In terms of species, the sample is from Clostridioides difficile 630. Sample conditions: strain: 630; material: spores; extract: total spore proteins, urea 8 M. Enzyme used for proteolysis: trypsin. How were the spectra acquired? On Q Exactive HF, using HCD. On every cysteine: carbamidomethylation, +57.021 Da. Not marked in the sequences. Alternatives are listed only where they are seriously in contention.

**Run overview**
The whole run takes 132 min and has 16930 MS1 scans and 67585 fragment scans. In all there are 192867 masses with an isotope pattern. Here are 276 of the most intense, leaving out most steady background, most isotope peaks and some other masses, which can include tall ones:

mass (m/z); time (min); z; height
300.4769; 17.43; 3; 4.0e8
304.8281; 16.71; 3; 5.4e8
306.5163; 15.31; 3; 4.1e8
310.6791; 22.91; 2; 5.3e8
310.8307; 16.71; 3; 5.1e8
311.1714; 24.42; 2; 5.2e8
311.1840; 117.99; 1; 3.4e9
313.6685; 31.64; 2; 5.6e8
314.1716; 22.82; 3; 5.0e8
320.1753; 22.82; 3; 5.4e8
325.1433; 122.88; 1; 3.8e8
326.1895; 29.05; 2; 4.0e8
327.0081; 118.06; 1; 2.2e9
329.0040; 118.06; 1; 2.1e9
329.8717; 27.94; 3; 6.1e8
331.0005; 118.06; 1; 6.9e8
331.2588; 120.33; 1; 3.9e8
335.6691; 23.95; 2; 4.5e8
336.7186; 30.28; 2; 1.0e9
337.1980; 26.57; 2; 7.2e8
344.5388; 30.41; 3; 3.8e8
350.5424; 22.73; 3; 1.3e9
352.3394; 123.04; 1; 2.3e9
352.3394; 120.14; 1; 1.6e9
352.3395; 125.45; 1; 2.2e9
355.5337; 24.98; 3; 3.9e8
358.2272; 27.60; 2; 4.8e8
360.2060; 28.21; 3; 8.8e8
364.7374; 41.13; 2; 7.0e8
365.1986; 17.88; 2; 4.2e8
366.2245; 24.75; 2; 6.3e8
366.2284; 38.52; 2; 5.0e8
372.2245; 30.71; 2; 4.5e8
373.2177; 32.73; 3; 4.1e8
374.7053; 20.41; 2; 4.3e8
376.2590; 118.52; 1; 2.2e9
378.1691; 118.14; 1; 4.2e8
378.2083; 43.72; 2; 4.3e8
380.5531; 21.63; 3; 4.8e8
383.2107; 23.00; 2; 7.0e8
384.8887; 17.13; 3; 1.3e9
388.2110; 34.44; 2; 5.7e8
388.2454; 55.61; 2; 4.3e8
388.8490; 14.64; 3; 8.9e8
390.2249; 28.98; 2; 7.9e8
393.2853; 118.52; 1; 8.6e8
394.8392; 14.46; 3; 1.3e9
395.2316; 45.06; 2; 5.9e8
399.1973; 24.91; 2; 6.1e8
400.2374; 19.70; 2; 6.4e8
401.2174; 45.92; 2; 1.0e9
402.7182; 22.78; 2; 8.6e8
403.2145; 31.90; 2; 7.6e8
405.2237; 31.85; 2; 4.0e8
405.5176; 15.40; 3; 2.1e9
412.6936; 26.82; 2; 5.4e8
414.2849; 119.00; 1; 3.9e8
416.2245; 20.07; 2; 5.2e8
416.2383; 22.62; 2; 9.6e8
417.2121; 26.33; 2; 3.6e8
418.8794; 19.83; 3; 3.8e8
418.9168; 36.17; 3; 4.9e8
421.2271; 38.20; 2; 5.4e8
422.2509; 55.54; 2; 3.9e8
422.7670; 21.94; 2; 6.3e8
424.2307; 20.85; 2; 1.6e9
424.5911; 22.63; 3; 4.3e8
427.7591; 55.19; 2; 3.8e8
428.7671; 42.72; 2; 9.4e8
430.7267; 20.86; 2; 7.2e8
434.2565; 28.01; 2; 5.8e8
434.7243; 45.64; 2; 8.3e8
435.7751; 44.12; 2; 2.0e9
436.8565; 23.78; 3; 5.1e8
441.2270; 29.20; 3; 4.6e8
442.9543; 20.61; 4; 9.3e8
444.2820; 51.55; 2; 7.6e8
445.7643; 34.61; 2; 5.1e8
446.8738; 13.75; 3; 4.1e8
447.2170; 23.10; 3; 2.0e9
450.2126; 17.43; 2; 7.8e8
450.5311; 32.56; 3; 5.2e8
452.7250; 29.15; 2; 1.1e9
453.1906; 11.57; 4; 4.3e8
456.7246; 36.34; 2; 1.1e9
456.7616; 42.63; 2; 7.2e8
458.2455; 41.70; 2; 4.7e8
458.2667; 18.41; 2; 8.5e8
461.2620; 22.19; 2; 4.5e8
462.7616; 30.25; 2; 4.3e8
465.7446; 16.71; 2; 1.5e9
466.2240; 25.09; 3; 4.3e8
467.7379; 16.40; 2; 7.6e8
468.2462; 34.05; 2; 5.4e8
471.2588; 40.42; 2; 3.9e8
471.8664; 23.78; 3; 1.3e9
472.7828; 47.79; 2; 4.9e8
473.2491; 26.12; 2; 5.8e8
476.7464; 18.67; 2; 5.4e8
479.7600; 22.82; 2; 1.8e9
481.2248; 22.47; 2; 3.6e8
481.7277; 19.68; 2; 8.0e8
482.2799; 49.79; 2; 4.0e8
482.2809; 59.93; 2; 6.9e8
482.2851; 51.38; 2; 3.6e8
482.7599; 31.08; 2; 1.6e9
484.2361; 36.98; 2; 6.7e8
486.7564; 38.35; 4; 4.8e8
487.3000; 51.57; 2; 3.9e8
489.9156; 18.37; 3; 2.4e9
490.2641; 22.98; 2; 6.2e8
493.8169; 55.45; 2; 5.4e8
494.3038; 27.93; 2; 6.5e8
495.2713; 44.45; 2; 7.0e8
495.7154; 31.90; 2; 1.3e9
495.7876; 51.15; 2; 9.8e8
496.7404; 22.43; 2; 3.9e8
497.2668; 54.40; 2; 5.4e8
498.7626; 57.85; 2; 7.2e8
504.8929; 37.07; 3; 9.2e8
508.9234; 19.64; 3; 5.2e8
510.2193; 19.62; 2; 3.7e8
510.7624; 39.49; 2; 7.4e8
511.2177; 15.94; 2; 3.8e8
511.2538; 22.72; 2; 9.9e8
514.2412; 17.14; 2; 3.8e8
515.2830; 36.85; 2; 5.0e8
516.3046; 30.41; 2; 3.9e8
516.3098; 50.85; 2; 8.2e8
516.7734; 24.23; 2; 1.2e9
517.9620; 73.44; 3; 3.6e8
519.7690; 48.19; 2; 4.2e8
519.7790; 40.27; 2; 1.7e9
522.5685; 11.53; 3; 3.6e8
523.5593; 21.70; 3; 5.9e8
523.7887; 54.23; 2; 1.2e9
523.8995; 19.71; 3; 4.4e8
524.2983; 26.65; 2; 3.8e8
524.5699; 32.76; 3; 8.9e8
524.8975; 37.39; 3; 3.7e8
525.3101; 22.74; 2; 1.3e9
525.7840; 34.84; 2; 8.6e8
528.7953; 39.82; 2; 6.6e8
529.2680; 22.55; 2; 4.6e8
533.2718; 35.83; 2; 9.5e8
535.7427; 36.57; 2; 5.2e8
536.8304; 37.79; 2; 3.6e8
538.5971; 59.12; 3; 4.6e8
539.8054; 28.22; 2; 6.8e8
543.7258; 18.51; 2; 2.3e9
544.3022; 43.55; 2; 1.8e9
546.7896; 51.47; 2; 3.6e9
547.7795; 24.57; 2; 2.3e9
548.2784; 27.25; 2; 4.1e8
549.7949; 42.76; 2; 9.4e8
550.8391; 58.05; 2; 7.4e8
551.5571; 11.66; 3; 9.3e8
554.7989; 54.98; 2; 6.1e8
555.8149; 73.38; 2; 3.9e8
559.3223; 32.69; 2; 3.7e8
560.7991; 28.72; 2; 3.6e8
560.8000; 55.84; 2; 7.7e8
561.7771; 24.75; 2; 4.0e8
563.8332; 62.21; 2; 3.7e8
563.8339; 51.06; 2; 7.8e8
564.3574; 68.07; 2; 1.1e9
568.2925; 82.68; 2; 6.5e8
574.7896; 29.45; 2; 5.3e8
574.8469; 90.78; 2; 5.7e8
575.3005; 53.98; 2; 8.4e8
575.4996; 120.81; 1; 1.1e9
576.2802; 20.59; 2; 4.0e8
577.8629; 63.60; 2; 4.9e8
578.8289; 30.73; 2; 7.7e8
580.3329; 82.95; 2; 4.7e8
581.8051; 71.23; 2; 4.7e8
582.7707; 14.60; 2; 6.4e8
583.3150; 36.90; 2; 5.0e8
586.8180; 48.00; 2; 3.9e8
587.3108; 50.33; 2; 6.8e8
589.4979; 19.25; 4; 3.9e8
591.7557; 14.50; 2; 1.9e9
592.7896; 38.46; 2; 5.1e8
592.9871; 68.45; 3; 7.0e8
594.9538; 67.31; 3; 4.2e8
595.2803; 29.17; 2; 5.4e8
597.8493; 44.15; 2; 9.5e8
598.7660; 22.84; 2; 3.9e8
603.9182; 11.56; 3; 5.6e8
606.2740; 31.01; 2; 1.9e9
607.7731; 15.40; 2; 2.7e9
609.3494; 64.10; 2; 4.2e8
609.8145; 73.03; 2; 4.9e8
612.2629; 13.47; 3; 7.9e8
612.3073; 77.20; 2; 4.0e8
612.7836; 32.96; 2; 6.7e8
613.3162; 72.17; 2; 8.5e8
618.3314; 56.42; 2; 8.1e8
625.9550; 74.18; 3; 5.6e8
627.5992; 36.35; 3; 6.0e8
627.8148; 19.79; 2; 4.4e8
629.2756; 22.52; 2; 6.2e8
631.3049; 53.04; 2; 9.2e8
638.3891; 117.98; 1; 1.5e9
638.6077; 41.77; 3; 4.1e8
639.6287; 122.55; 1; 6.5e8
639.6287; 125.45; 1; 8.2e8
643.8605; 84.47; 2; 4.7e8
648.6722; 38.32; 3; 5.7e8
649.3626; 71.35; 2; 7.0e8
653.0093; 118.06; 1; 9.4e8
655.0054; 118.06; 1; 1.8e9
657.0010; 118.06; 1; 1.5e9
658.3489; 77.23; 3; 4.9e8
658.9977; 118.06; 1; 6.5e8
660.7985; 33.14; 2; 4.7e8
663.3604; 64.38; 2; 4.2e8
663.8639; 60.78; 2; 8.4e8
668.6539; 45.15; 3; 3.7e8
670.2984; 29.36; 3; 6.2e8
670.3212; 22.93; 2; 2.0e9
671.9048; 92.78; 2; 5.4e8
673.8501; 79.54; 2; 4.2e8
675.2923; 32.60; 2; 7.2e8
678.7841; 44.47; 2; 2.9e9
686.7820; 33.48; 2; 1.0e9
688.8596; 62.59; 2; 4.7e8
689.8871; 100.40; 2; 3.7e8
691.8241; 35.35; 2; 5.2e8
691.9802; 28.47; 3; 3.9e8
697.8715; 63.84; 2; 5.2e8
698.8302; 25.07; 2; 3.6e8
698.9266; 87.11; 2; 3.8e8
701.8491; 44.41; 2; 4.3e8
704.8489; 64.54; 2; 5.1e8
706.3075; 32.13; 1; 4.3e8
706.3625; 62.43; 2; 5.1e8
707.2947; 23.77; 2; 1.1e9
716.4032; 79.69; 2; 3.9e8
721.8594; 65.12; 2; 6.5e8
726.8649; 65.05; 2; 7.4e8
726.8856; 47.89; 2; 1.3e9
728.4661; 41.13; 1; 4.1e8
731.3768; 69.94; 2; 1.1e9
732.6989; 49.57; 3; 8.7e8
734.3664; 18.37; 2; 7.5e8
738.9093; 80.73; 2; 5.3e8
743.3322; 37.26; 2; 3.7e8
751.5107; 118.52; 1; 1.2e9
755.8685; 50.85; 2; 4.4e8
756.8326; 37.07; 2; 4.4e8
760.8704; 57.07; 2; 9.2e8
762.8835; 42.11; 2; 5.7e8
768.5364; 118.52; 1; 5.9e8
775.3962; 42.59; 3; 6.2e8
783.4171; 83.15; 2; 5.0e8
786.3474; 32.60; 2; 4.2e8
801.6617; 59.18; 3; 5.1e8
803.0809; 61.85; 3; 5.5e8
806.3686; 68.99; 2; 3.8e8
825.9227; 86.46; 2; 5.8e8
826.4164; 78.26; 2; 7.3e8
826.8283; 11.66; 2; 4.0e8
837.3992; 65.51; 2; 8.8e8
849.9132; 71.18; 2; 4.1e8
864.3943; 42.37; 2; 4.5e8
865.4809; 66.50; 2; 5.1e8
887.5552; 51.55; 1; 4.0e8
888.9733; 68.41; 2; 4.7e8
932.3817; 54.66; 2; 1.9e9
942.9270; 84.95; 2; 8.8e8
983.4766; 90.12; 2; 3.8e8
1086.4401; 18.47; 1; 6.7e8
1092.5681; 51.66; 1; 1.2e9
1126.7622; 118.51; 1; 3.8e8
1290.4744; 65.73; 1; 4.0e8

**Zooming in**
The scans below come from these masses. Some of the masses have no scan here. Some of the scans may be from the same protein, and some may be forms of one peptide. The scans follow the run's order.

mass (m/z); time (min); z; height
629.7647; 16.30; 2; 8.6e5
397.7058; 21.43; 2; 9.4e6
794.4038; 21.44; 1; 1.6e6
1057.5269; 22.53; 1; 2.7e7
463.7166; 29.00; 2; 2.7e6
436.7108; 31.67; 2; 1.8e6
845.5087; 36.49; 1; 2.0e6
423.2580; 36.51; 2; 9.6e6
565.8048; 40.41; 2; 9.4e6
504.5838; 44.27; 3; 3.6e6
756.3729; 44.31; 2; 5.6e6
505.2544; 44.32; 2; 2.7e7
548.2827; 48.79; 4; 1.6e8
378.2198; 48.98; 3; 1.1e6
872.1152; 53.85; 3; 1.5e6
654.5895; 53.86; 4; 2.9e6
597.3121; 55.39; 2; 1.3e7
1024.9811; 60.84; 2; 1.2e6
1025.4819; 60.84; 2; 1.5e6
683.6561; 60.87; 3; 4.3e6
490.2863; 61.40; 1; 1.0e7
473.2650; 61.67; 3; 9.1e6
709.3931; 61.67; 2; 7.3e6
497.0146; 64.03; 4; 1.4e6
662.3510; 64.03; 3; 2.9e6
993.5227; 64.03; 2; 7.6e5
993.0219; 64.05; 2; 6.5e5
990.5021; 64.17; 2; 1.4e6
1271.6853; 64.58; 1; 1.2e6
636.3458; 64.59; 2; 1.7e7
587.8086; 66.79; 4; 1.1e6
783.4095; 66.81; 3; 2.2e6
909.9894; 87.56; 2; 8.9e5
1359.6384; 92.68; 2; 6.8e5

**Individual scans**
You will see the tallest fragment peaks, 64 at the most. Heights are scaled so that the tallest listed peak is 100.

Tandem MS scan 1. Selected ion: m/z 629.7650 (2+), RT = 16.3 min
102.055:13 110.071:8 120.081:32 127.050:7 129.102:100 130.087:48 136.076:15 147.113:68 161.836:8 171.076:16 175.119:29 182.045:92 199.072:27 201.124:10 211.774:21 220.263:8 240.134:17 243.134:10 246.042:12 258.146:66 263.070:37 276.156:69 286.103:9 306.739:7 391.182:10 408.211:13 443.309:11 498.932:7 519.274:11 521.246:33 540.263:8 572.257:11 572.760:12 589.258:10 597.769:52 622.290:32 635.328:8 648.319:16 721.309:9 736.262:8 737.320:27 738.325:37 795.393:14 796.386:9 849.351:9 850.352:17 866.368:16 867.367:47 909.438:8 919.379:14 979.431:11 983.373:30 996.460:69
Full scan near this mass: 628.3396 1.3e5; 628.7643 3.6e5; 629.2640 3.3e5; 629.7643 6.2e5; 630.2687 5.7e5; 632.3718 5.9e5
Identified fragments: 147.113 = y1 +K | 276.156 = y2 +E | 391.182 = y3 +D | 519.274 = y4 +K | 648.319 = y5 +E | 795.393 = y6 +F | 909.438 = y7 +N | 996.460 = y8 +S | 572.257 = y9(2+) +M[+15.9949] | 263.070 = b2 +DM[+15.9949] | 983.373 = b8 | 129.102 = y1-18 | 130.087 = y1-17 | 258.146 = y2-18 | 979.431 = y8-17 | 199.072 = b2-64 | 286.103 = b3-64 | 850.352 = b7-18 | 919.379 = b8-64 | 597.769 = precursor-64(2+) | 102.055 = imm E | 120.081 = imm F | 572.760 = y9(2+)+i
Best hit: DM[+15.9949]SNFEKDEK
Confidence in the match: almost certain
Could also be: none in contention
From: ABC-type transport system, oligopeptide-family extracellular solute-binding protein (oppA, Q18A51)

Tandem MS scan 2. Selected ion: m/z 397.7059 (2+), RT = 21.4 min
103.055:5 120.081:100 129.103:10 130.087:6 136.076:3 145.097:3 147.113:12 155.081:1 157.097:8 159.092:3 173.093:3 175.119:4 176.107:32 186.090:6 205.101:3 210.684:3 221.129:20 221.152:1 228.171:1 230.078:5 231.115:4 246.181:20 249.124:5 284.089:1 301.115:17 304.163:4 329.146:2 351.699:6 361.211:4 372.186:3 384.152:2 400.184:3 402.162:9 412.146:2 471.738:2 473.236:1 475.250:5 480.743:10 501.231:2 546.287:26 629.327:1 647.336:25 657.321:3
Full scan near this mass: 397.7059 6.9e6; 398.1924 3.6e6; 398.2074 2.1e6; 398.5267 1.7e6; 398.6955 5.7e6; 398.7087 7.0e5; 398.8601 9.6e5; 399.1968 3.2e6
Identified fragments: 147.113 = y1 +K | 246.181 = y2 +V | 361.211 = y3 +D | 475.250 = y4 +N | 546.287 = y5 +A | 647.336 = y6 +T | 249.124 = b2 +FT | 129.103 = y1-18 | 130.087 = y1-17 | 228.171 = y2-18 | 629.327 = y6-18 | 231.115 = b2-18 | 221.129 = a2 | 145.097 = internal-TA-28 | 155.081 = internal-TA-18 | 173.093 = internal-TA | 230.078 = internal-ND | 301.115 = internal-AND | 329.146 = internal-NDV | 400.184 = internal-ANDV | 402.162 = internal-TAND | 120.081 = imm F
Best hit: FTANDVK
Confidence in the match: almost certain
Could also be: none in contention
From: ABC-type transport system, oligopeptide-family extracellular solute-binding protein (oppA, Q18A51)

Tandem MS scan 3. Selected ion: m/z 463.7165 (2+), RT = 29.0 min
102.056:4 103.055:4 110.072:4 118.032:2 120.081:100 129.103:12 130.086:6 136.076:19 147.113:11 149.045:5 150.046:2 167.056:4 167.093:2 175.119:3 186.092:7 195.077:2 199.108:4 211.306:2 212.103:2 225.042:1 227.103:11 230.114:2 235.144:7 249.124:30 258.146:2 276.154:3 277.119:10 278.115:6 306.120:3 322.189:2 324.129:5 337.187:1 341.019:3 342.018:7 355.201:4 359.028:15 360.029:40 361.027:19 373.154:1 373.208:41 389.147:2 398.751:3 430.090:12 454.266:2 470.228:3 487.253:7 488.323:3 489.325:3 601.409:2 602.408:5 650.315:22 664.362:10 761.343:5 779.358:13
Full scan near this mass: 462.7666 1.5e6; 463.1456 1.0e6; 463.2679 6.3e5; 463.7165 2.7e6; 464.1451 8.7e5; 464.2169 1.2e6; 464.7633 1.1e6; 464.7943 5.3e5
Identified fragments: 147.113 = y1 +K | 276.154 = y2 +E | 373.208 = y3 +P | 487.253 = y4 +N | 650.315 = y5 +Y | 779.358 = y6 +E | 277.119 = b2 +FE | 129.103 = y1-18 | 130.086 = y1-17 | 258.146 = y2-18 | 355.201 = y3-18 | 470.228 = y4-17 | 761.343 = y6-18 | 249.124 = a2 | 199.108 = internal-PE-28 | 212.103 = internal-NP | 227.103 = internal-PE | 278.115 = internal-YN | 102.056 = imm E | 120.081 = imm F | 136.076 = imm Y
Best hit: FEYNPEK
Confidence in the match: almost certain
Could also be: none in contention
From: ABC-type transport system, oligopeptide-family extracellular solute-binding protein (oppA, Q18A51)

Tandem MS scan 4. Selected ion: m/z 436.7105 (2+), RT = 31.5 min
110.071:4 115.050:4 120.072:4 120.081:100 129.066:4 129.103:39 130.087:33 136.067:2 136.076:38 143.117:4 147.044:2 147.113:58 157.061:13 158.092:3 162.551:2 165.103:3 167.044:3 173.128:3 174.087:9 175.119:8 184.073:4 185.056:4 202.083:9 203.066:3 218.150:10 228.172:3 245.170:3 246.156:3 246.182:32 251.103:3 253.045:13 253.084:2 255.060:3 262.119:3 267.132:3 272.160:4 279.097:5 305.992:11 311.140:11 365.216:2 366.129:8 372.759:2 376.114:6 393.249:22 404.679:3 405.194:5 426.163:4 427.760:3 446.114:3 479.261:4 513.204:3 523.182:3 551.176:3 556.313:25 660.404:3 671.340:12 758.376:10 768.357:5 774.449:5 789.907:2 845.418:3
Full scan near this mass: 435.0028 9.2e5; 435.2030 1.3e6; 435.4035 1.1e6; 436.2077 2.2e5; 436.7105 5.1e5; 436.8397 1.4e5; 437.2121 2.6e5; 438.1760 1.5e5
Identified fragments: 147.113 = y1 +K | 246.182 = y2 +V | 393.249 = y3 +F | 556.313 = y4 +Y | 671.340 = y5 +D | 758.376 = y6 +S | 202.083 = b2 +NS | 129.103 = y1-18 | 130.087 = y1-17 | 228.172 = y2-18 | 184.073 = b2-18 | 185.056 = b2-17 | 174.087 = a2 | 203.066 = internal-SD | 251.103 = internal-DY-28 | 279.097 = internal-DY | 311.140 = internal-YF | 366.129 = internal-SDY | 426.163 = internal-DYF | 120.081 = imm F | 136.076 = imm Y
Best hit: NSDYFVK
Confidence in the match: almost certain
Could also be: none in contention
From: ABC-type transport system, oligopeptide-family extracellular solute-binding protein (oppA, Q18A51)

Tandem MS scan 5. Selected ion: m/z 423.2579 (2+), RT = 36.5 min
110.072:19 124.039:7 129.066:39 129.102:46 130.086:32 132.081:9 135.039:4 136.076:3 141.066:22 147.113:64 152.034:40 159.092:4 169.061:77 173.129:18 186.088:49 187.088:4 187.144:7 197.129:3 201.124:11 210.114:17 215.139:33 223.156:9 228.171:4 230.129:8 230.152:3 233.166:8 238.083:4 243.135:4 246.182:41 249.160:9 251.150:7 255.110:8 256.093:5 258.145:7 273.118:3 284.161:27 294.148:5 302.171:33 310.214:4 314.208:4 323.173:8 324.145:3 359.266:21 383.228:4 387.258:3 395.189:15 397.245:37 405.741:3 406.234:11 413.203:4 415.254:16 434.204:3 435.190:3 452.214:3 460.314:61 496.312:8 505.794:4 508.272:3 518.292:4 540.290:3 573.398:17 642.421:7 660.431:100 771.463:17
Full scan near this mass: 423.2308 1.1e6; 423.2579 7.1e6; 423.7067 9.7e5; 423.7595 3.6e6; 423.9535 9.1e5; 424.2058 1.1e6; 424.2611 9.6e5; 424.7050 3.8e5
Identified fragments: 147.113 = y1 +K | 246.182 = y2 +V | 359.266 = y3 +L | 460.314 = y4 +T | 573.398 = y5 +I | 660.431 = y6 +S | 186.088 = b2 +GQ | 273.118 = b3 +S | 129.102 = y1-18 | 130.086 = y1-17 | 228.171 = y2-18 | 642.421 = y6-18 | 771.463 = y7-17 | 169.061 = b2-17 | 255.110 = b3-18 | 256.093 = b3-17 | 173.129 = internal-SI-28 | 187.144 = internal-IT-28 | 197.129 = internal-IT-18 | 201.124 = internal-SI | 215.139 = internal-IT | 284.161 = internal-SIT-18 | 302.171 = internal-SIT | 314.208 = internal-TLV | 415.254 = internal-SITL
Best hit: GQSITLVK
Confidence in the match: almost certain
Could also be: none in contention
From: ABC-type transport system, oligopeptide-family extracellular solute-binding protein (oppA, Q18A51)

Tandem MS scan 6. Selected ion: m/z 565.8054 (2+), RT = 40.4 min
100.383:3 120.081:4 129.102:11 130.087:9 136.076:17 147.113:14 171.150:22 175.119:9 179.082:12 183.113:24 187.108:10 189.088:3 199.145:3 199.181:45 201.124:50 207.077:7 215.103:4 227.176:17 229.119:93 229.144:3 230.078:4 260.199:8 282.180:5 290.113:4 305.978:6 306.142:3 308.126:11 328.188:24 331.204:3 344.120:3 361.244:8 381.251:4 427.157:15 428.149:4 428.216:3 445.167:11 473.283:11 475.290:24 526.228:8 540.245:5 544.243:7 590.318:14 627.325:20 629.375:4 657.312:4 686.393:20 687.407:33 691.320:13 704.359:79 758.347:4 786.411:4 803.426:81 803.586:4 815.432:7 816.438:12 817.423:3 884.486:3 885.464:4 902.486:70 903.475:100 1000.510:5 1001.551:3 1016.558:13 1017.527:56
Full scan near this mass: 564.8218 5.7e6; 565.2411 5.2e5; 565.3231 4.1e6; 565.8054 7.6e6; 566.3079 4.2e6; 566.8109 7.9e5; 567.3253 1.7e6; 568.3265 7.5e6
Identified fragments: 147.113 = y1 +K | 260.199 = y2 +I | 361.244 = y3 +T | 475.290 = y4 +N | 590.318 = y5 +D | 704.359 = y6 +N | 803.426 = y7 +V | 902.486 = y8 +V | 1017.527 = y9 +D | 229.119 = b2 +ID | 328.188 = b3 +V | 129.102 = y1-18 | 130.087 = y1-17 | 786.411 = y7-17 | 884.486 = y8-18 | 885.464 = y8-17 | 1000.510 = y9-17 | 201.124 = a2 | 171.150 = internal-VV-28 | 187.108 = internal-DV-28 | 199.145 = internal-VV | 215.103 = internal-DV | 230.078 = internal-ND | 344.120 = internal-NDN | 428.216 = internal-DVVN | 445.167 = internal-NDNT
Best hit: IDVVNDNTIK
Confidence in the match: almost certain
Could also be: none in contention
From: ABC-type transport system, oligopeptide-family extracellular solute-binding protein (oppA, Q18A51)

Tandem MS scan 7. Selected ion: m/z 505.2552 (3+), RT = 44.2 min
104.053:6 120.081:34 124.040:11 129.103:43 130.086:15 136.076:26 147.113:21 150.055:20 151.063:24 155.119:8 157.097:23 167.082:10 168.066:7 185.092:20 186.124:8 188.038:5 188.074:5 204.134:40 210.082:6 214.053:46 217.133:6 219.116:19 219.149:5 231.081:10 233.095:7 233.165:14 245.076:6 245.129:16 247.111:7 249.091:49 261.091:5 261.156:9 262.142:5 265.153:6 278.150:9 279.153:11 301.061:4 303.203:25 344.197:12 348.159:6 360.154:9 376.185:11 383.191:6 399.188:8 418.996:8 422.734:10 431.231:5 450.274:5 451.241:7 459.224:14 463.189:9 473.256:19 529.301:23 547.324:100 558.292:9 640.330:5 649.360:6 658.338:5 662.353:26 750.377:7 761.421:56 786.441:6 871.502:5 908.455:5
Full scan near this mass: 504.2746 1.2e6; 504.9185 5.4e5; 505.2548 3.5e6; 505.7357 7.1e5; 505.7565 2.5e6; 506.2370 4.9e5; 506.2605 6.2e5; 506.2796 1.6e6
Identified fragments: 147.113 = y1 +K | 262.142 = y2 +D | 529.301 = y5 +PGL | 265.153 = y5(2+) | 658.338 = y6 +E | 786.441 = y7 +K | 129.103 = y1-18 | 130.086 = y1-17 | 640.330 = y6-18 | 120.081 = imm F | 136.076 = imm Y
Best hit: NSDYFVKEPGLDK isolated at M+2
Confidence in the match: more likely than not
Could also be: none in contention
From: ABC-type transport system, oligopeptide-family extracellular solute-binding protein (oppA, Q18A51), if the peptide is right

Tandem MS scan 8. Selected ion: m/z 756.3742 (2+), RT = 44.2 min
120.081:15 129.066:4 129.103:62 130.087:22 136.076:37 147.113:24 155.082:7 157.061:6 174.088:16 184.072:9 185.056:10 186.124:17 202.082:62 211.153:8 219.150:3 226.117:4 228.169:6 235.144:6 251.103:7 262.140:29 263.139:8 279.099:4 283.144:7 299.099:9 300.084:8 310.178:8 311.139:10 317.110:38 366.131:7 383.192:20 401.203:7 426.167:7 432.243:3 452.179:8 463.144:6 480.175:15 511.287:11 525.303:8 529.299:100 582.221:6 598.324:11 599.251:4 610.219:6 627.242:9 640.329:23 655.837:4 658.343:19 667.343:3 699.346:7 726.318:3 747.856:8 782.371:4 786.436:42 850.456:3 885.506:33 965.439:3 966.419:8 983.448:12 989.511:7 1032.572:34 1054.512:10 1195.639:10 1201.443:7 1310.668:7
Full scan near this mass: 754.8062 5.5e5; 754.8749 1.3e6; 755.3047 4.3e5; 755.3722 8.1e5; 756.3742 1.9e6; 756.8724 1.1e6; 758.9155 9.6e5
Compared with scan 4, this peptide measures about 639.33 Da heavier. Recurring here: that scan's b2 and y1. Moved by the same mass: scan 4's y2 to 885.506 (y8 here), y3 to 1032.572 (y9 here), y4 to 1195.639 (y10 here), y5 to 1310.668 (y11 here).
Identified fragments: 147.113 = y1 +K | 262.140 = y2 +D | 432.243 = y4 +GL | 529.299 = y5 +P | 658.343 = y6 +E | 786.436 = y7 +K | 885.506 = y8 +V | 1032.572 = y9 +F | 1195.639 = y10 +Y | 598.324 = y10(2+) | 1310.668 = y11 +D | 655.837 = y11(2+) | 699.346 = y12(2+) +S | 202.082 = b2 +NS | 317.110 = b3 +D | 480.175 = b4 +Y | 627.242 = b5 +F | 726.318 = b6 +V | 983.448 = b8 +KE | 129.103 = y1-18 | 130.087 = y1-17 | 511.287 = y5-18 | 640.329 = y6-18 | 184.072 = b2-18 | 185.056 = b2-17 | 299.099 = b3-18 | 300.084 = b3-17 | 463.144 = b4-17 | 610.219 = b5-17 | 965.439 = b8-18 | 966.419 = b8-17 | 174.088 = a2 | 452.179 = a4 | 599.251 = a5 | 747.856 = precursor-17(2+) | 155.082 = internal-PG | 228.169 = internal-VK | 251.103 = internal-DY-28 | 279.099 = internal-DY | 283.144 = internal-YF-28 | 311.139 = internal-YF | 366.131 = internal-SDY | 383.192 = internal-PGLD | 426.167 = internal-DYF | 120.081 = imm F | 136.076 = imm Y
Best hit: NSDYFVKEPGLDK
Confidence in the match: almost certain
Could also be: none in contention
From: ABC-type transport system, oligopeptide-family extracellular solute-binding protein (oppA, Q18A51)

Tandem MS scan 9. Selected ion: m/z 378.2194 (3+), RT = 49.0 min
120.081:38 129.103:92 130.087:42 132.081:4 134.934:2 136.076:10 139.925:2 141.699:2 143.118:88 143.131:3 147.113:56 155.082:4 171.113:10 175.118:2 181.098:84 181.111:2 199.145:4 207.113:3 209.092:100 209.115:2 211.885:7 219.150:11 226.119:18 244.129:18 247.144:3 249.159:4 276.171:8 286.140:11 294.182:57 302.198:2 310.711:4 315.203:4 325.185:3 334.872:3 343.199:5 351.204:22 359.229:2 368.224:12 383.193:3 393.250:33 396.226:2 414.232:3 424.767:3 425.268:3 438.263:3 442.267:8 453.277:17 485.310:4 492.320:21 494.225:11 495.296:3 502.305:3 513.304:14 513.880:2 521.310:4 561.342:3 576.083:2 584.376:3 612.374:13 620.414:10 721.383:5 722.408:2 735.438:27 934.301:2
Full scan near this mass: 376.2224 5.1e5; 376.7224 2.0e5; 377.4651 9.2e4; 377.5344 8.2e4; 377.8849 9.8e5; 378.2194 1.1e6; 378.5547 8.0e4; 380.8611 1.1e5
Identified fragments: 147.113 = y1 +K | 294.182 = y2 +F | 393.250 = y3 +V | 492.320 = y4 +V | 620.414 = y5 +K | 310.711 = y5(2+) | 735.438 = y6 +D | 368.224 = y6(2+) | 424.767 = y7(2+) +L | 453.277 = y8(2+) +G | 334.872 = y9(3+) +P | 129.103 = y1-18 | 130.087 = y1-17 | 276.171 = y2-18 | 302.198 = y5-17(2+) | 209.092 = b2-18 | 494.225 = b5-18 | 721.383 = b7-18 | 143.118 = internal-GL-28 | 155.082 = internal-PG | 171.113 = internal-GL | 199.145 = internal-VV | 219.150 = internal-VF-28 | 244.129 = internal-DK | 247.144 = internal-VF | 286.140 = internal-GLD | 343.199 = internal-DKV | 383.193 = internal-PGLD | 442.267 = internal-DKVV | 120.081 = imm F | 425.268 = y7(2+)+i
Best hit: EPGLDKVVFK isolated at M+1
Confidence in the match: almost certain
Could also be: none in contention
From: ABC-type transport system, oligopeptide-family extracellular solute-binding protein (oppA, Q18A51)

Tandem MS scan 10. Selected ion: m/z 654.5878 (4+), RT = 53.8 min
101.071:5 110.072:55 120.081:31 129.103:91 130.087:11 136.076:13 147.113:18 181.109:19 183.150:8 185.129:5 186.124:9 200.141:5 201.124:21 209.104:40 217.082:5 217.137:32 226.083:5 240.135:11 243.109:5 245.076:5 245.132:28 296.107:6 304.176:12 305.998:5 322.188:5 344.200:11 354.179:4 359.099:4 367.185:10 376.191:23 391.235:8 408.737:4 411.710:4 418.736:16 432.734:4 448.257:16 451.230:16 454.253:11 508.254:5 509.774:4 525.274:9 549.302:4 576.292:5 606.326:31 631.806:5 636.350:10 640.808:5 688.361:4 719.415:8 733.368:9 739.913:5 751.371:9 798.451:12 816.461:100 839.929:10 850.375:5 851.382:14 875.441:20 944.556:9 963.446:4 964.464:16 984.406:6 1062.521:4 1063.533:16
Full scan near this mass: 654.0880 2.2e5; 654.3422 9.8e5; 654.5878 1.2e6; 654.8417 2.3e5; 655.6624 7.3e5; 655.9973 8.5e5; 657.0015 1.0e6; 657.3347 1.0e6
Identified fragments: 147.113 = y1 +K | 391.235 = y3 +PF | 448.257 = y4 +G | 549.302 = y5 +T | 606.326 = y6 +G | 719.415 = y7 +I | 816.461 = y8 +P | 408.737 = y8(2+) | 944.556 = y9 +K | 839.929 = y15(2+) | 875.441 = y16(2+) +A | 209.104 = b2 +HA | 322.188 = b3 +L | 451.230 = b4 +E | 508.254 = b5 +G | 636.350 = b6 +K | 751.371 = b7 +D | 376.191 = b7(2+) | 432.734 = b8(2+) +I | 576.292 = b11(2+) +ATD | 640.808 = b12(2+) +E | 129.103 = y1-18 | 130.087 = y1-17 | 798.451 = y8-18 | 304.176 = b3-18 | 733.368 = b7-18 | 367.185 = b7-18(2+) | 509.774 = b10-18(2+) | 631.806 = b12-18(2+) | 181.109 = a2 | 185.129 = internal-AL | 186.124 = internal-GK | 217.082 = internal-TD | 243.109 = internal-NQ | 245.076 = internal-DE | 101.071 = imm Q | 110.072 = imm H | 120.081 = imm F
Best hit: HALEGKDIATDEFNQKPIGTGPFK isolated at M+2
Confidence in the match: almost certain
Could also be: none in contention
From: ABC-type transport system, oligopeptide-family extracellular solute-binding protein (oppA, Q18A51)

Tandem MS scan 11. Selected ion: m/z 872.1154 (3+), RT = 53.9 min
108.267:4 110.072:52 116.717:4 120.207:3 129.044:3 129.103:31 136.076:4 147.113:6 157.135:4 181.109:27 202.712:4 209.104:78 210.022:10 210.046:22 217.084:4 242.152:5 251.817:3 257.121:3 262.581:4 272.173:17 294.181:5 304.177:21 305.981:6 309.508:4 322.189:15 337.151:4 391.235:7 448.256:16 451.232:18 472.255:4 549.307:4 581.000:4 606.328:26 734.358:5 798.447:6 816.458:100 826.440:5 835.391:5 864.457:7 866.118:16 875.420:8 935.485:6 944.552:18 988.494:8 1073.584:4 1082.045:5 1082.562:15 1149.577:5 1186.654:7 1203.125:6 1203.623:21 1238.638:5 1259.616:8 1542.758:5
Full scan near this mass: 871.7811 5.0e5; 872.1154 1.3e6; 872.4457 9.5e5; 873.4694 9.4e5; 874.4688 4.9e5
Identified fragments: 147.113 = y1 +K | 294.181 = y2 +F | 391.235 = y3 +P | 448.256 = y4 +G | 549.307 = y5 +T | 606.328 = y6 +G | 816.458 = y8 +PI | 944.552 = y9 +K | 1186.654 = y11 +NQ | 1082.045 = y20(2+) | 1203.125 = y22(2+) +LE | 1238.638 = y23(2+) +A | 209.104 = b2 +HA | 322.189 = b3 +L | 451.232 = b4 +E | 864.457 = b8 | 935.485 = b9 +A | 835.391 = b15(2+) | 129.103 = y1-18 | 798.447 = y8-18 | 304.177 = b3-18 | 734.358 = b7-17 | 181.109 = a2 | 866.118 = precursor-17(3+) | 217.084 = internal-TD | 110.072 = imm H | 1203.623 = y22(2+)+i
Best hit: HALEGKDIATDEFNQKPIGTGPFK isolated at M+1
Confidence in the match: almost certain
Could also be: none in contention
From: ABC-type transport system, oligopeptide-family extracellular solute-binding protein (oppA, Q18A51)

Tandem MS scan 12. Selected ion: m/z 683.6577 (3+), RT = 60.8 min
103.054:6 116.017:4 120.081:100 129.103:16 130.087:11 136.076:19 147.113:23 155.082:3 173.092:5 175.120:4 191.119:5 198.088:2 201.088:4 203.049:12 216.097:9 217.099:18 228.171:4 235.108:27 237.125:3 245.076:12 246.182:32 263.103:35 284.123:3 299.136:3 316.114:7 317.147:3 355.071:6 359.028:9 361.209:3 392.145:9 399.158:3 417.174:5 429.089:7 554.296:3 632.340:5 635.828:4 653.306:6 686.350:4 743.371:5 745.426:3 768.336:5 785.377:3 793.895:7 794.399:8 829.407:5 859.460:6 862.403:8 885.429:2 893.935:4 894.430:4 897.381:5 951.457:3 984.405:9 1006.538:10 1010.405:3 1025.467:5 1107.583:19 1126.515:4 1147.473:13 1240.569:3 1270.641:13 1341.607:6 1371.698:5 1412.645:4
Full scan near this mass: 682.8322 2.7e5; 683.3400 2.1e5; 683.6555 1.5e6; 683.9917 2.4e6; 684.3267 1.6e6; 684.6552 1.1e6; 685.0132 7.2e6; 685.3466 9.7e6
Identified fragments: 147.113 = y1 +K | 246.182 = y2 +V | 361.209 = y3 +D | 632.340 = y5 +RD | 745.426 = y6 +L | 859.460 = y7 +N | 1006.538 = y8 +F | 1107.583 = y9 +T | 554.296 = y9(2+) | 1270.641 = y10 +Y | 635.828 = y10(2+) | 1371.698 = y11 +T | 686.350 = y11(2+) | 743.371 = y12(2+) +N | 793.895 = y13(2+) +T | 829.407 = y14(2+) +A | 893.935 = y15(2+) +E | 951.457 = y16(2+) +D | 263.103 = b2 +FD | 392.145 = b3 +E | 129.103 = y1-18 | 130.087 = y1-17 | 228.171 = y2-18 | 785.377 = y13-17(2+) | 885.429 = y15-17(2+) | 235.108 = a2 | 155.082 = internal-AT-18 | 173.092 = internal-AT | 198.088 = internal-TN-18 | 201.088 = internal-EA | 216.097 = internal-TN | 245.076 = internal-DE | 299.136 = internal-TNT-18 | 316.114 = internal-DEA | 317.147 = internal-TNT | 120.081 = imm F | 136.076 = imm Y | 794.399 = y13(2+)+i | 894.430 = y15(2+)+i
Best hit: FDEATNTYTFNLRDDVK
Confidence in the match: almost certain
Could also be: none in contention
From: ABC-type transport system, oligopeptide-family extracellular solute-binding protein (oppA, Q18A51)

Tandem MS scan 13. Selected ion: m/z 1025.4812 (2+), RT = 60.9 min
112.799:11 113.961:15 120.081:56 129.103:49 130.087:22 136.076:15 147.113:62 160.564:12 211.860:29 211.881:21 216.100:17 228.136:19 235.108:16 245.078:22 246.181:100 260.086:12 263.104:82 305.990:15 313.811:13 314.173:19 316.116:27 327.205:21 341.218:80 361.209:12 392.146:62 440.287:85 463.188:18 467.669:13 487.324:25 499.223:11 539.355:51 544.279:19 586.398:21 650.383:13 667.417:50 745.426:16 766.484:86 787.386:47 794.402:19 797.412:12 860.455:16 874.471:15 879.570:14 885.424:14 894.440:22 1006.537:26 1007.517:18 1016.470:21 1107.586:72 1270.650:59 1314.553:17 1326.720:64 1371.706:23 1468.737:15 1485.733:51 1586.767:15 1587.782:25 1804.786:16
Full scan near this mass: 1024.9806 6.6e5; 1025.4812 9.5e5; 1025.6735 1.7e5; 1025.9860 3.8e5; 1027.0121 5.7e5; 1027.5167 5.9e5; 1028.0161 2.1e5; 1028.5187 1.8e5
Identified fragments: 147.113 = y1 +K | 246.181 = y2 +V | 361.209 = y3 +D | 745.426 = y6 +LRD | 1006.537 = y8 +FN | 1107.586 = y9 +T | 1270.650 = y10 +Y | 1371.706 = y11 +T | 1485.733 = y12 +N | 1586.767 = y13 +T | 263.104 = b2 +FD | 392.146 = b3 +E | 463.188 = b4 +A | 129.103 = y1-18 | 130.087 = y1-17 | 885.424 = y15-17(2+) | 235.108 = a2 | 1016.470 = precursor-17(2+) | 216.100 = internal-TN | 228.136 = internal-NL | 245.078 = internal-DE | 316.116 = internal-DEA | 120.081 = imm F | 136.076 = imm Y | 1587.782 = y13+i
Best hit: FDEATNTYTFNLRDDVK isolated at M+1
Confidence in the match: highly likely
Could also be: FDEATN[+0.9840]TYTFNLRDDVK [less likely]
From: ABC-type transport system, oligopeptide-family extracellular solute-binding protein (oppA, Q18A51)

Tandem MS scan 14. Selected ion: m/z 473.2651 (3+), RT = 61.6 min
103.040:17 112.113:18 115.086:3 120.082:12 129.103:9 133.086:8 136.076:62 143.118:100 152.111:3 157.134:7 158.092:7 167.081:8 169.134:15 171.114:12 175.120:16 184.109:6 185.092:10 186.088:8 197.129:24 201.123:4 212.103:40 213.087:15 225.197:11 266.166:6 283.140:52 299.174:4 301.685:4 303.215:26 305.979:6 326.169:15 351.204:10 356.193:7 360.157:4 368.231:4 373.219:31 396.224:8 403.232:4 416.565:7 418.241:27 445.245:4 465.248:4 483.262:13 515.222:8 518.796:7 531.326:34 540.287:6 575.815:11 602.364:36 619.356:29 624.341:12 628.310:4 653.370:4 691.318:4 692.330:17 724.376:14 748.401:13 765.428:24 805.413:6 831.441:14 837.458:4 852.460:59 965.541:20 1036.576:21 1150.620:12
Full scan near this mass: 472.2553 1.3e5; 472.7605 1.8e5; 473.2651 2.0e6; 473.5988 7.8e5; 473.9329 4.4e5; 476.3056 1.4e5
Identified fragments: 303.215 = y2 +RK | 152.111 = y2(2+) | 418.241 = y3 +D | 531.326 = y4 +I | 266.166 = y4(2+) | 602.364 = y5 +A | 301.685 = y5(2+) | 765.428 = y6 +Y | 852.460 = y7 +S | 965.541 = y8 +L | 1036.576 = y9 +A | 518.796 = y9(2+) | 1150.620 = y10 +N | 575.815 = y10(2+) | 624.341 = y11(2+) +P | 416.565 = y11(3+) | 171.114 = b2 +GL | 653.370 = b7 | 129.103 = y1-18 | 748.401 = y6-17 | 143.118 = a2 | 158.092 = internal-NA-28 | 184.109 = internal-PN-28 | 186.088 = internal-NA | 201.123 = internal-LS | 212.103 = internal-PN | 283.140 = internal-PNA | 299.174 = internal-NAL | 396.224 = internal-LPNA | 136.076 = imm Y
Best hit: GLPNALSYAIDRK
Confidence in the match: almost certain
Could also be: none in contention
From: ABC-type transport system, oligopeptide-family extracellular solute-binding protein (oppA, Q18A51)

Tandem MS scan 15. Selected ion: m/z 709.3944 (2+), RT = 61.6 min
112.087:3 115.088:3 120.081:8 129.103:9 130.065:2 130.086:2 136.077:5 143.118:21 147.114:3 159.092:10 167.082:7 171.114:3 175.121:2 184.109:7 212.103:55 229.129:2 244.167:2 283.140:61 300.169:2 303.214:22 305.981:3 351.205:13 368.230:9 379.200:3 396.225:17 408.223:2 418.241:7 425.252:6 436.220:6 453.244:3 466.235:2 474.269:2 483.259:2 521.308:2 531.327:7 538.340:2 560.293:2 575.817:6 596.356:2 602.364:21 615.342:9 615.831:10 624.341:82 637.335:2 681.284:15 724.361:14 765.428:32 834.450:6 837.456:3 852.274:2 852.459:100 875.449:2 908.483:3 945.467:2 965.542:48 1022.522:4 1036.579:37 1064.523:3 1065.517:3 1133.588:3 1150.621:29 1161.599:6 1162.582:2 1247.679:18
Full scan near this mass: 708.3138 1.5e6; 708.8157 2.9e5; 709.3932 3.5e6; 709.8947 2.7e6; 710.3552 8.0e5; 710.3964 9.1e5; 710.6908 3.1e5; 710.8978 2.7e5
The same neutral mass as scan 14, in a different charge state and at about the same time. Recurring here: that scan's y5, y6, y7, y8, y9, y10, y10(2+) and y11(2+).
Identified fragments: 147.114 = y1 +K | 303.214 = y2 +R | 418.241 = y3 +D | 531.327 = y4 +I | 602.364 = y5 +A | 765.428 = y6 +Y | 852.459 = y7 +S | 965.542 = y8 +L | 1036.579 = y9 +A | 1150.621 = y10 +N | 575.817 = y10(2+) | 1247.679 = y11 +P | 624.341 = y11(2+) | 171.114 = b2 +GL | 453.244 = b5 +PNA | 129.103 = y1-18 | 130.086 = y1-17 | 834.450 = y7-18 | 474.269 = y8-18(2+) | 1133.588 = y10-17 | 615.342 = y11-18(2+) | 615.831 = y11-17(2+) | 436.220 = b5-17 | 143.118 = a2 | 425.252 = a5 | 184.109 = internal-PN-28 | 212.103 = internal-PN | 283.140 = internal-PNA | 396.225 = internal-LPNA | 483.259 = internal-PNALS | 112.087 = imm R-17 | 136.077 = imm Y
Best hit: GLPNALSYAIDRK
Confidence in the match: almost certain
Could also be: none in contention
From: ABC-type transport system, oligopeptide-family extracellular solute-binding protein (oppA, Q18A51)

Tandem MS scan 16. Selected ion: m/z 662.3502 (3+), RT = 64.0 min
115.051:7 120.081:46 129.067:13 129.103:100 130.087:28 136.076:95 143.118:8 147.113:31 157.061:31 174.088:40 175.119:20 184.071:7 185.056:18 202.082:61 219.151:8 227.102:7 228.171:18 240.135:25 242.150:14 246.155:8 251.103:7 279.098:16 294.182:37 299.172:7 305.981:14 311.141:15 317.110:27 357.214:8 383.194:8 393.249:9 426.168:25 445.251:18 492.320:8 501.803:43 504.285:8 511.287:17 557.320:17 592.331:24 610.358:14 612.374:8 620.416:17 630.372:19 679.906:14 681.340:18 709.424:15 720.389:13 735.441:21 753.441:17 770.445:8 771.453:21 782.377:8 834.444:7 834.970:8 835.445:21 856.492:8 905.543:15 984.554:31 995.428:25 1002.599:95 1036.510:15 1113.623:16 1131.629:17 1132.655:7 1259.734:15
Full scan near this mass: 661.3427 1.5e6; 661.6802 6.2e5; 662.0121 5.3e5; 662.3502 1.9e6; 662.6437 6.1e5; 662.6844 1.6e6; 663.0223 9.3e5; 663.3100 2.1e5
Compared with scan 8, the neutral mass is about 473.29 Da heavier. Recurring here: scan 8's b2, b3 and y1. Moved by the same mass: scan 8's y2 to 735.441 (y6 here), y4 to 905.543 (y8 here), y5 to 1002.599 (y9 here), y6 to 1131.629 (y10 here), y7 to 1259.734 (y11 here).
Identified fragments: 147.113 = y1 +K | 294.182 = y2 +F | 393.249 = y3 +V | 492.320 = y4 +V | 620.416 = y5 +K | 735.441 = y6 +D | 905.543 = y8 +GL | 1002.599 = y9 +P | 501.803 = y9(2+) | 1131.629 = y10 +E | 1259.734 = y11 +K | 630.372 = y11(2+) | 679.906 = y12(2+) +V | 753.441 = y13(2+) +F | 834.970 = y14(2+) +Y | 202.082 = b2 +NS | 317.110 = b3 +D | 129.103 = y1-18 | 130.087 = y1-17 | 1113.623 = y10-18 | 557.320 = y10-18(2+) | 184.071 = b2-18 | 185.056 = b2-17 | 174.088 = a2 | 227.102 = internal-EP | 228.171 = internal-VK | 251.103 = internal-DY-28 | 279.098 = internal-DY | 311.141 = internal-YF | 357.214 = internal-VKE | 383.194 = internal-PGLD | 426.168 = internal-DYF | 504.285 = internal-FVKE | 511.287 = internal-PGLDK | 610.358 = internal-PGLDKV | 120.081 = imm F | 136.076 = imm Y
Best hit: NSDYFVKEPGLDKVVFK
Confidence in the match: almost certain
Could also be: none in contention
From: ABC-type transport system, oligopeptide-family extracellular solute-binding protein (oppA, Q18A51)

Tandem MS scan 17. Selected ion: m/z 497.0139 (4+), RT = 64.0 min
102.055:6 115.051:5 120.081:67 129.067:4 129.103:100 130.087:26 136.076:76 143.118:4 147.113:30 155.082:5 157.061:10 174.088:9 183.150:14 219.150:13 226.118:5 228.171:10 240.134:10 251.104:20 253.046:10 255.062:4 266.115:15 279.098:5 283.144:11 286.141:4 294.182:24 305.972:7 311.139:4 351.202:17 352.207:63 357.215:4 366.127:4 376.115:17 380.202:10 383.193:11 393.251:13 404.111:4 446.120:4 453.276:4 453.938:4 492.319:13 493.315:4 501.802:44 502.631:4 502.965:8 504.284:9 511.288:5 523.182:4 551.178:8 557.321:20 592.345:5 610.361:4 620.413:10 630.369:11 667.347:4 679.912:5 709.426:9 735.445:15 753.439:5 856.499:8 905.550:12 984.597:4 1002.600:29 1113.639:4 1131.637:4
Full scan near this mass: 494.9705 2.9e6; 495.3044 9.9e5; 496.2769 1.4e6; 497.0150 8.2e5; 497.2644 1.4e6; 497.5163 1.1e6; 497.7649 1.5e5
The same neutral mass as scan 16, at another charge and at about the same time. Shared peaks include that scan's y6, y8, y9, y9(2+), y10, y11(2+), y12(2+) and y13(2+).
Identified fragments: 147.113 = y1 +K | 294.182 = y2 +F | 393.251 = y3 +V | 492.319 = y4 +V | 620.413 = y5 +K | 735.445 = y6 +D | 905.550 = y8 +GL | 453.276 = y8(2+) | 1002.600 = y9 +P | 501.802 = y9(2+) | 1131.637 = y10 +E | 630.369 = y11(2+) +K | 679.912 = y12(2+) +V | 753.439 = y13(2+) +F | 502.631 = y13(3+) | 129.103 = y1-18 | 130.087 = y1-17 | 984.597 = y9-18 | 1113.639 = y10-18 | 557.321 = y10-18(2+) | 174.088 = a2 | 155.082 = internal-PG | 228.171 = internal-VK | 251.104 = internal-DY-28 | 279.098 = internal-DY | 283.144 = internal-YF-28 | 286.141 = internal-GLD | 311.139 = internal-YF | 357.215 = internal-VKE | 366.127 = internal-SDY | 383.193 = internal-PGLD | 504.284 = internal-FVKE | 511.288 = internal-PGLDK | 610.361 = internal-PGLDKV | 102.055 = imm E | 120.081 = imm F | 136.076 = imm Y
Best hit: NSDYFVKEPGLDKVVFK
Confidence in the match: almost certain
Could also be: none in contention
From: ABC-type transport system, oligopeptide-family extracellular solute-binding protein (oppA, Q18A51)

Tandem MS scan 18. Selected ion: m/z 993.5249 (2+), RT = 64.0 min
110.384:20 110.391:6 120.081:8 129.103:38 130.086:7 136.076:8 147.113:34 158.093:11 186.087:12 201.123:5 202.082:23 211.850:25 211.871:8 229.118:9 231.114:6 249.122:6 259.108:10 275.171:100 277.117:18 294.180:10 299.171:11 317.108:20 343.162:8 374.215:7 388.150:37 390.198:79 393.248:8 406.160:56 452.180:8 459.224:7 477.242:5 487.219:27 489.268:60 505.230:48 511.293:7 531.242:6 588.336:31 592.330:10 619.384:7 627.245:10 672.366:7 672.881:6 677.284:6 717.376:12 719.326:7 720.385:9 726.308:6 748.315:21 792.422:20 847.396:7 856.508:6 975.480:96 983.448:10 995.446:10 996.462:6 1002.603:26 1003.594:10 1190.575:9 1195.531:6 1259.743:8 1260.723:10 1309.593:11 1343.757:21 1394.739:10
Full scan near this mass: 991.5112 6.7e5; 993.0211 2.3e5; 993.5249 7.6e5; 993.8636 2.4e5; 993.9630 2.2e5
Identified fragments: 147.113 = y1 +K | 294.180 = y2 +F | 393.248 = y3 +V | 1002.603 = y9 | 1259.743 = y11 +KE | 202.082 = b2 +NS | 317.108 = b3 +D | 627.245 = b5 +YF | 726.308 = b6 +V | 983.448 = b8 +KE | 129.103 = y1-18 | 130.086 = y1-17 | 120.081 = imm F | 136.076 = imm Y
Best hit: NSDYFVKEPGLDKVVFK isolated at M+1
Confidence in the match: almost certain
Could also be: none in contention
From: ABC-type transport system, oligopeptide-family extracellular solute-binding protein (oppA, Q18A51)

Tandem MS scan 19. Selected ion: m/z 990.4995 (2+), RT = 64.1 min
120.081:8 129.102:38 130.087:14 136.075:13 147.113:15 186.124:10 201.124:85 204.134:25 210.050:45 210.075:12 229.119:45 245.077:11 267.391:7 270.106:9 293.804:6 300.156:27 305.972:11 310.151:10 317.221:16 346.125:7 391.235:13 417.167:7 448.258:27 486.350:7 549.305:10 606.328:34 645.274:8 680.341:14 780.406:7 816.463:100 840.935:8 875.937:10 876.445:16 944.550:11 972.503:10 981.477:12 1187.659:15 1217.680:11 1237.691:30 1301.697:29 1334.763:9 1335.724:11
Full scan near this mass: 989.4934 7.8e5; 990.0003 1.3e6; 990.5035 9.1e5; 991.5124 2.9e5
Identified fragments: 147.113 = y1 +K | 391.235 = y3 +PF | 448.258 = y4 +G | 549.305 = y5 +T | 606.328 = y6 +G | 816.463 = y8 +PI | 944.550 = y9 +K | 875.937 = y16(2+) | 229.119 = b2 +DI | 300.156 = b3 +A | 645.274 = b6 +TDE | 129.102 = y1-18 | 130.087 = y1-17 | 201.124 = a2 | 981.477 = precursor-17(2+) | 245.077 = internal-DE | 346.125 = internal-TDE | 120.081 = imm F | 876.445 = y16(2+)+i
Best hit: DIATDEFN[+0.9840]QKPIGTGPFK isolated at M+1
Confidence in the match: about even
Could also be: DIATDEFNQ[+0.9840]KPIGTGPFK isolated at M+1 [less likely]; DIATDEFNQKPIGTGPFK isolated at M+2 [less likely]
From: ABC-type transport system, oligopeptide-family extracellular solute-binding protein (oppA, Q18A51)

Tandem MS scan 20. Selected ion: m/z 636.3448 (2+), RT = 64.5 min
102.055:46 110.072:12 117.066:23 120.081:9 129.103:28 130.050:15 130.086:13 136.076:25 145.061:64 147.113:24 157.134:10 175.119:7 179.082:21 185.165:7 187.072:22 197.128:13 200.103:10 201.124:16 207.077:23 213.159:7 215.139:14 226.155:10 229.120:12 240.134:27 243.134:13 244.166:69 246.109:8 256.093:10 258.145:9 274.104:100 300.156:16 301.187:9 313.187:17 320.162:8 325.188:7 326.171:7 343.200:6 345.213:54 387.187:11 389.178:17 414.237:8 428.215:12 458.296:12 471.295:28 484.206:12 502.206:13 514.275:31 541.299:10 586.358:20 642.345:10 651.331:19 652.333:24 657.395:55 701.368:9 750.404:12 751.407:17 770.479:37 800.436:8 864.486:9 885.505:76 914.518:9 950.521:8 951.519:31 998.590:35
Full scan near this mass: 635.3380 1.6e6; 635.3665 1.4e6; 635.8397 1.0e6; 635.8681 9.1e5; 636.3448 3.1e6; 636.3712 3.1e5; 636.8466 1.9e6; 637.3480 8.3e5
Identified fragments: 147.113 = y1 +K | 244.166 = y2 +P | 345.213 = y3 +T | 458.296 = y4 +I | 586.358 = y5 +Q | 657.395 = y6 +A | 770.479 = y7 +L | 885.505 = y8 +D | 998.590 = y9 +L | 145.061 = b2 +SG | 274.104 = b3 +E | 387.187 = b4 +L | 129.103 = y1-18 | 130.086 = y1-17 | 226.155 = y2-18 | 256.093 = b3-18 | 484.206 = b5-18 | 117.066 = a2 | 246.109 = a3 | 187.072 = internal-GE | 197.128 = internal-IT-18 | 200.103 = internal-AQ | 201.124 = internal-LD-28 | 215.139 = internal-IT | 229.120 = internal-LD | 243.134 = internal-EL | 300.156 = internal-GEL | 313.187 = internal-LAQ | 325.188 = internal-QIT-18 | 343.200 = internal-QIT | 414.237 = internal-AQIT | 428.215 = internal-DLAQ | 102.055 = imm E
Best hit: SGELDLAQITPK
Confidence in the match: almost certain
Could also be: none in contention
From: ABC-type transport system, oligopeptide-family extracellular solute-binding protein (oppA, Q18A51)

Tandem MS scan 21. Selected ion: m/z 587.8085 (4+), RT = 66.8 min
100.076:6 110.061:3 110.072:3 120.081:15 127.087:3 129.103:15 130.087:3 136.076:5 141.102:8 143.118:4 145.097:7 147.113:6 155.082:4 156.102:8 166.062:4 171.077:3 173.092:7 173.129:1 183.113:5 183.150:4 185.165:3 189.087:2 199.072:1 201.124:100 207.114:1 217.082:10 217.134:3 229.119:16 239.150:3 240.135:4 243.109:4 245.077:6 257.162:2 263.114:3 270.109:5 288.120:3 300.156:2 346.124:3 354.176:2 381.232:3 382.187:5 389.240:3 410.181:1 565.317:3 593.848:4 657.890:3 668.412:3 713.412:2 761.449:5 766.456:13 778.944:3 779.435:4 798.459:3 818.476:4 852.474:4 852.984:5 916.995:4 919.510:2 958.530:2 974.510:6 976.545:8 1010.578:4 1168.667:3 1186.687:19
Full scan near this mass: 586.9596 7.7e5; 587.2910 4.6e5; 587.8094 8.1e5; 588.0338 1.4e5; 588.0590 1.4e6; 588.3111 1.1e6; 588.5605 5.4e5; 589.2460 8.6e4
Identified fragments: 147.113 = y1 +K | 389.240 = y3 +LE | 761.449 = y6 +PFK | 381.232 = y6(2+) | 818.476 = y7 +G | 919.510 = y8 +T | 976.545 = y9 +G | 1186.687 = y11 +PI | 593.848 = y11(2+) | 657.890 = y12(2+) +K | 778.944 = y14(2+) +NQ | 852.474 = y15(2+) +F | 916.995 = y16(2+) +E | 974.510 = y17(2+) +D | 229.119 = b2 +DI | 300.156 = b3 +A | 129.103 = y1-18 | 130.087 = y1-17 | 958.530 = y9-18 | 1168.667 = y11-18 | 713.412 = y13-17(2+) | 201.124 = a2 | 127.087 = internal-GP-28 | 145.097 = internal-AT-28 | 155.082 = internal-GP | 173.092 = internal-AT | 189.087 = internal-TD-28 | 199.072 = internal-TD-18 | 217.082 = internal-TD | 243.109 = internal-NQ | 245.077 = internal-DE | 257.162 = internal-QK | 270.109 = internal-ATD-18 | 288.120 = internal-ATD | 346.124 = internal-TDE | 120.081 = imm F
Best hit: DIATDEFNQKPIGTGPFKLEK
Confidence in the match: almost certain
Could also be: none in contention
From: ABC-type transport system, oligopeptide-family extracellular solute-binding protein (oppA, Q18A51)

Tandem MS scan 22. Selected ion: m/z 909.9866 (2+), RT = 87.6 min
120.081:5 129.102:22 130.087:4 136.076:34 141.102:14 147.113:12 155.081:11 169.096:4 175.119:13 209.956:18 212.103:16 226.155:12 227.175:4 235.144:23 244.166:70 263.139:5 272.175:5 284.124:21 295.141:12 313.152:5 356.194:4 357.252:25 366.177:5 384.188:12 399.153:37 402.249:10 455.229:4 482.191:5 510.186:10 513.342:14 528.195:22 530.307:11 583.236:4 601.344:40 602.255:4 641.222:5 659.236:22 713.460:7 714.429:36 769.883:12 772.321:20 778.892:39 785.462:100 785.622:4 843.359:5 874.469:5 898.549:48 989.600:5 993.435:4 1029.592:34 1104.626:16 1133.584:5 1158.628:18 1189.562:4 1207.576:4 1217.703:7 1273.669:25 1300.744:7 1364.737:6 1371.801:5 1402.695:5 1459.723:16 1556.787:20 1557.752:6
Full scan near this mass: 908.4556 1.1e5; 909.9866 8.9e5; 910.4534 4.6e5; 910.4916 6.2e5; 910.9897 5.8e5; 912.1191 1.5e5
Identified fragments: 147.113 = y1 +K | 244.166 = y2 +P | 357.252 = y3 +L | 513.342 = y5 +GV | 713.460 = y7 +TV | 989.600 = y9 +YL | 1104.626 = y10 +D | 1217.703 = y11 +L | 1364.737 = y12 +M[+15.9949] | 874.469 = y16(2+) | 169.096 = b2 +AP | 384.188 = b4 +NT | 455.229 = b5 +A | 602.255 = b6 +M[+15.9949] | 993.435 = b9 +LDY | 1207.576 = b11 +LT | 129.102 = y1-18 | 130.087 = y1-17 | 226.155 = y2-18 | 1300.744 = y12-64 | 366.177 = b4-18 | 1189.562 = b11-18 | 141.102 = a2 | 356.194 = a4 | 295.141 = internal-PNT-18 | 313.152 = internal-PNT | 136.076 = imm Y
Best hit: APNTAM[+15.9949]LDYLTVGVLPK
Confidence in the match: almost certain
Could also be: none in contention
From: ABC-type transport system, oligopeptide-family extracellular solute-binding protein (oppA, Q18A51)
Likely interfering peptide: VYPGEDEMIALAQGGLR, charge 2, m/z 909.96; its peaks: 175.119 = y1 | 263.139 = b2 | 402.249 = y4 | 530.307 = y5 | 601.344 = y6 | 714.429 = y7 | 785.462 = y8 | 898.549 = y9 | 1029.592 = y10 | 1158.628 = y11 | 1402.695 = y13 | 1459.723 = y14

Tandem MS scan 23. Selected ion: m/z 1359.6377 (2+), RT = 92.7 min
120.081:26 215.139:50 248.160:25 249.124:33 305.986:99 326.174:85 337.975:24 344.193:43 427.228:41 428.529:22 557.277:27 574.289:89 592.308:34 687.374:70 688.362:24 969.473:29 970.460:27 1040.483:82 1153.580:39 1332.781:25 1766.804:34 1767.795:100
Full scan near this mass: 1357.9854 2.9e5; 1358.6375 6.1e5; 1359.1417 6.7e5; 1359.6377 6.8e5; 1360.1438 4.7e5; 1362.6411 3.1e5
Identified fragments: 248.160 = y2 +TK | 1040.483 = y9 | 1153.580 = y10 +I | 1766.804 = y16 | 249.124 = b2 +FT | 592.308 = b5 +IET | 344.193 = b3-18 | 574.289 = b5-18 | 687.374 = b6-18 | 215.139 = internal-TI | 120.081 = imm F | 1767.795 = y16+i
Best hit: FTIETIMNPDNASEIASNYEDITK isolated at M+2
Confidence in the match: more likely than not
Could also be: FTIETIMNPDN[+0.9840]ASEIASNYEDITK isolated at M+1 [less likely]
From: ABC-type transport system, oligopeptide-family extracellular solute-binding protein (oppA, Q18A51)

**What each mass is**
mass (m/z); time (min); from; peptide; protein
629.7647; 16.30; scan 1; DM[+15.9949]SNFEKDEK; oppA
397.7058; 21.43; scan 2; FTANDVK; oppA
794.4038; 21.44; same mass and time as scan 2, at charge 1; FTANDVK; oppA
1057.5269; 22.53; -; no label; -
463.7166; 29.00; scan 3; FEYNPEK; oppA
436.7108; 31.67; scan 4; NSDYFVK; oppA
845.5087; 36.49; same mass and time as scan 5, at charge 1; GQSITLVK; oppA
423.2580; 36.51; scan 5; GQSITLVK; oppA
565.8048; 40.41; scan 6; IDVVNDNTIK; oppA
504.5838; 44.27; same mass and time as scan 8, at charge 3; NSDYFVKEPGLDK; oppA
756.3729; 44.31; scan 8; NSDYFVKEPGLDK; oppA
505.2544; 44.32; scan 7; NSDYFVKEPGLDK isolated at M+2 (uncertain); oppA, if the peptide is right
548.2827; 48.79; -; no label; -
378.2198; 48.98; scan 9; EPGLDKVVFK isolated at M+1; oppA
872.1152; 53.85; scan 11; HALEGKDIATDEFNQKPIGTGPFK isolated at M+1; oppA
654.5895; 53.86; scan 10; HALEGKDIATDEFNQKPIGTGPFK isolated at M+2; oppA
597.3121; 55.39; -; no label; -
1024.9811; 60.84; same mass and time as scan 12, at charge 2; FDEATNTYTFNLRDDVK; oppA
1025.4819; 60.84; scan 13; FDEATNTYTFNLRDDVK isolated at M+1; oppA
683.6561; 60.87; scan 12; FDEATNTYTFNLRDDVK; oppA
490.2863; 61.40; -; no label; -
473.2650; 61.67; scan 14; GLPNALSYAIDRK; oppA
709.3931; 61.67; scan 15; GLPNALSYAIDRK; oppA
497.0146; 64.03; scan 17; NSDYFVKEPGLDKVVFK; oppA
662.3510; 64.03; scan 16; NSDYFVKEPGLDKVVFK; oppA
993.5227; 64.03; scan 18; NSDYFVKEPGLDKVVFK isolated at M+1; oppA
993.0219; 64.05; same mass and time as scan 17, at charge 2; NSDYFVKEPGLDKVVFK; oppA
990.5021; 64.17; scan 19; DIATDEFN[+0.9840]QKPIGTGPFK isolated at M+1 (uncertain); oppA
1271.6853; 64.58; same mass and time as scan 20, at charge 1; SGELDLAQITPK; oppA
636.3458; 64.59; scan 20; SGELDLAQITPK; oppA
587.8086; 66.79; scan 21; DIATDEFNQKPIGTGPFKLEK; oppA
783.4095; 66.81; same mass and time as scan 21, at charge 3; DIATDEFNQKPIGTGPFKLEK; oppA
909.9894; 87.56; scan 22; APNTAM[+15.9949]LDYLTVGVLPK; oppA
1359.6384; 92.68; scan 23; FTIETIMNPDNASEIASNYEDITK isolated at M+2 (uncertain); oppA

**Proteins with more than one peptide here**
- Scans 1, 2, 3, 4, 5, 6, 8, 9, 10, 11, 12, 13, 14, 15, 16, 17, 18, 19, 20, 21, 22 and 23: 17 peptides of ABC-type transport system, oligopeptide-family extracellular solute-binding protein (oppA, Q18A51). These scans cover residues 87-103, 110-150, 155-198, 202-226, 240-261, 292-304 and 335-341 of its 522 residues. Scan 7 may belong here too.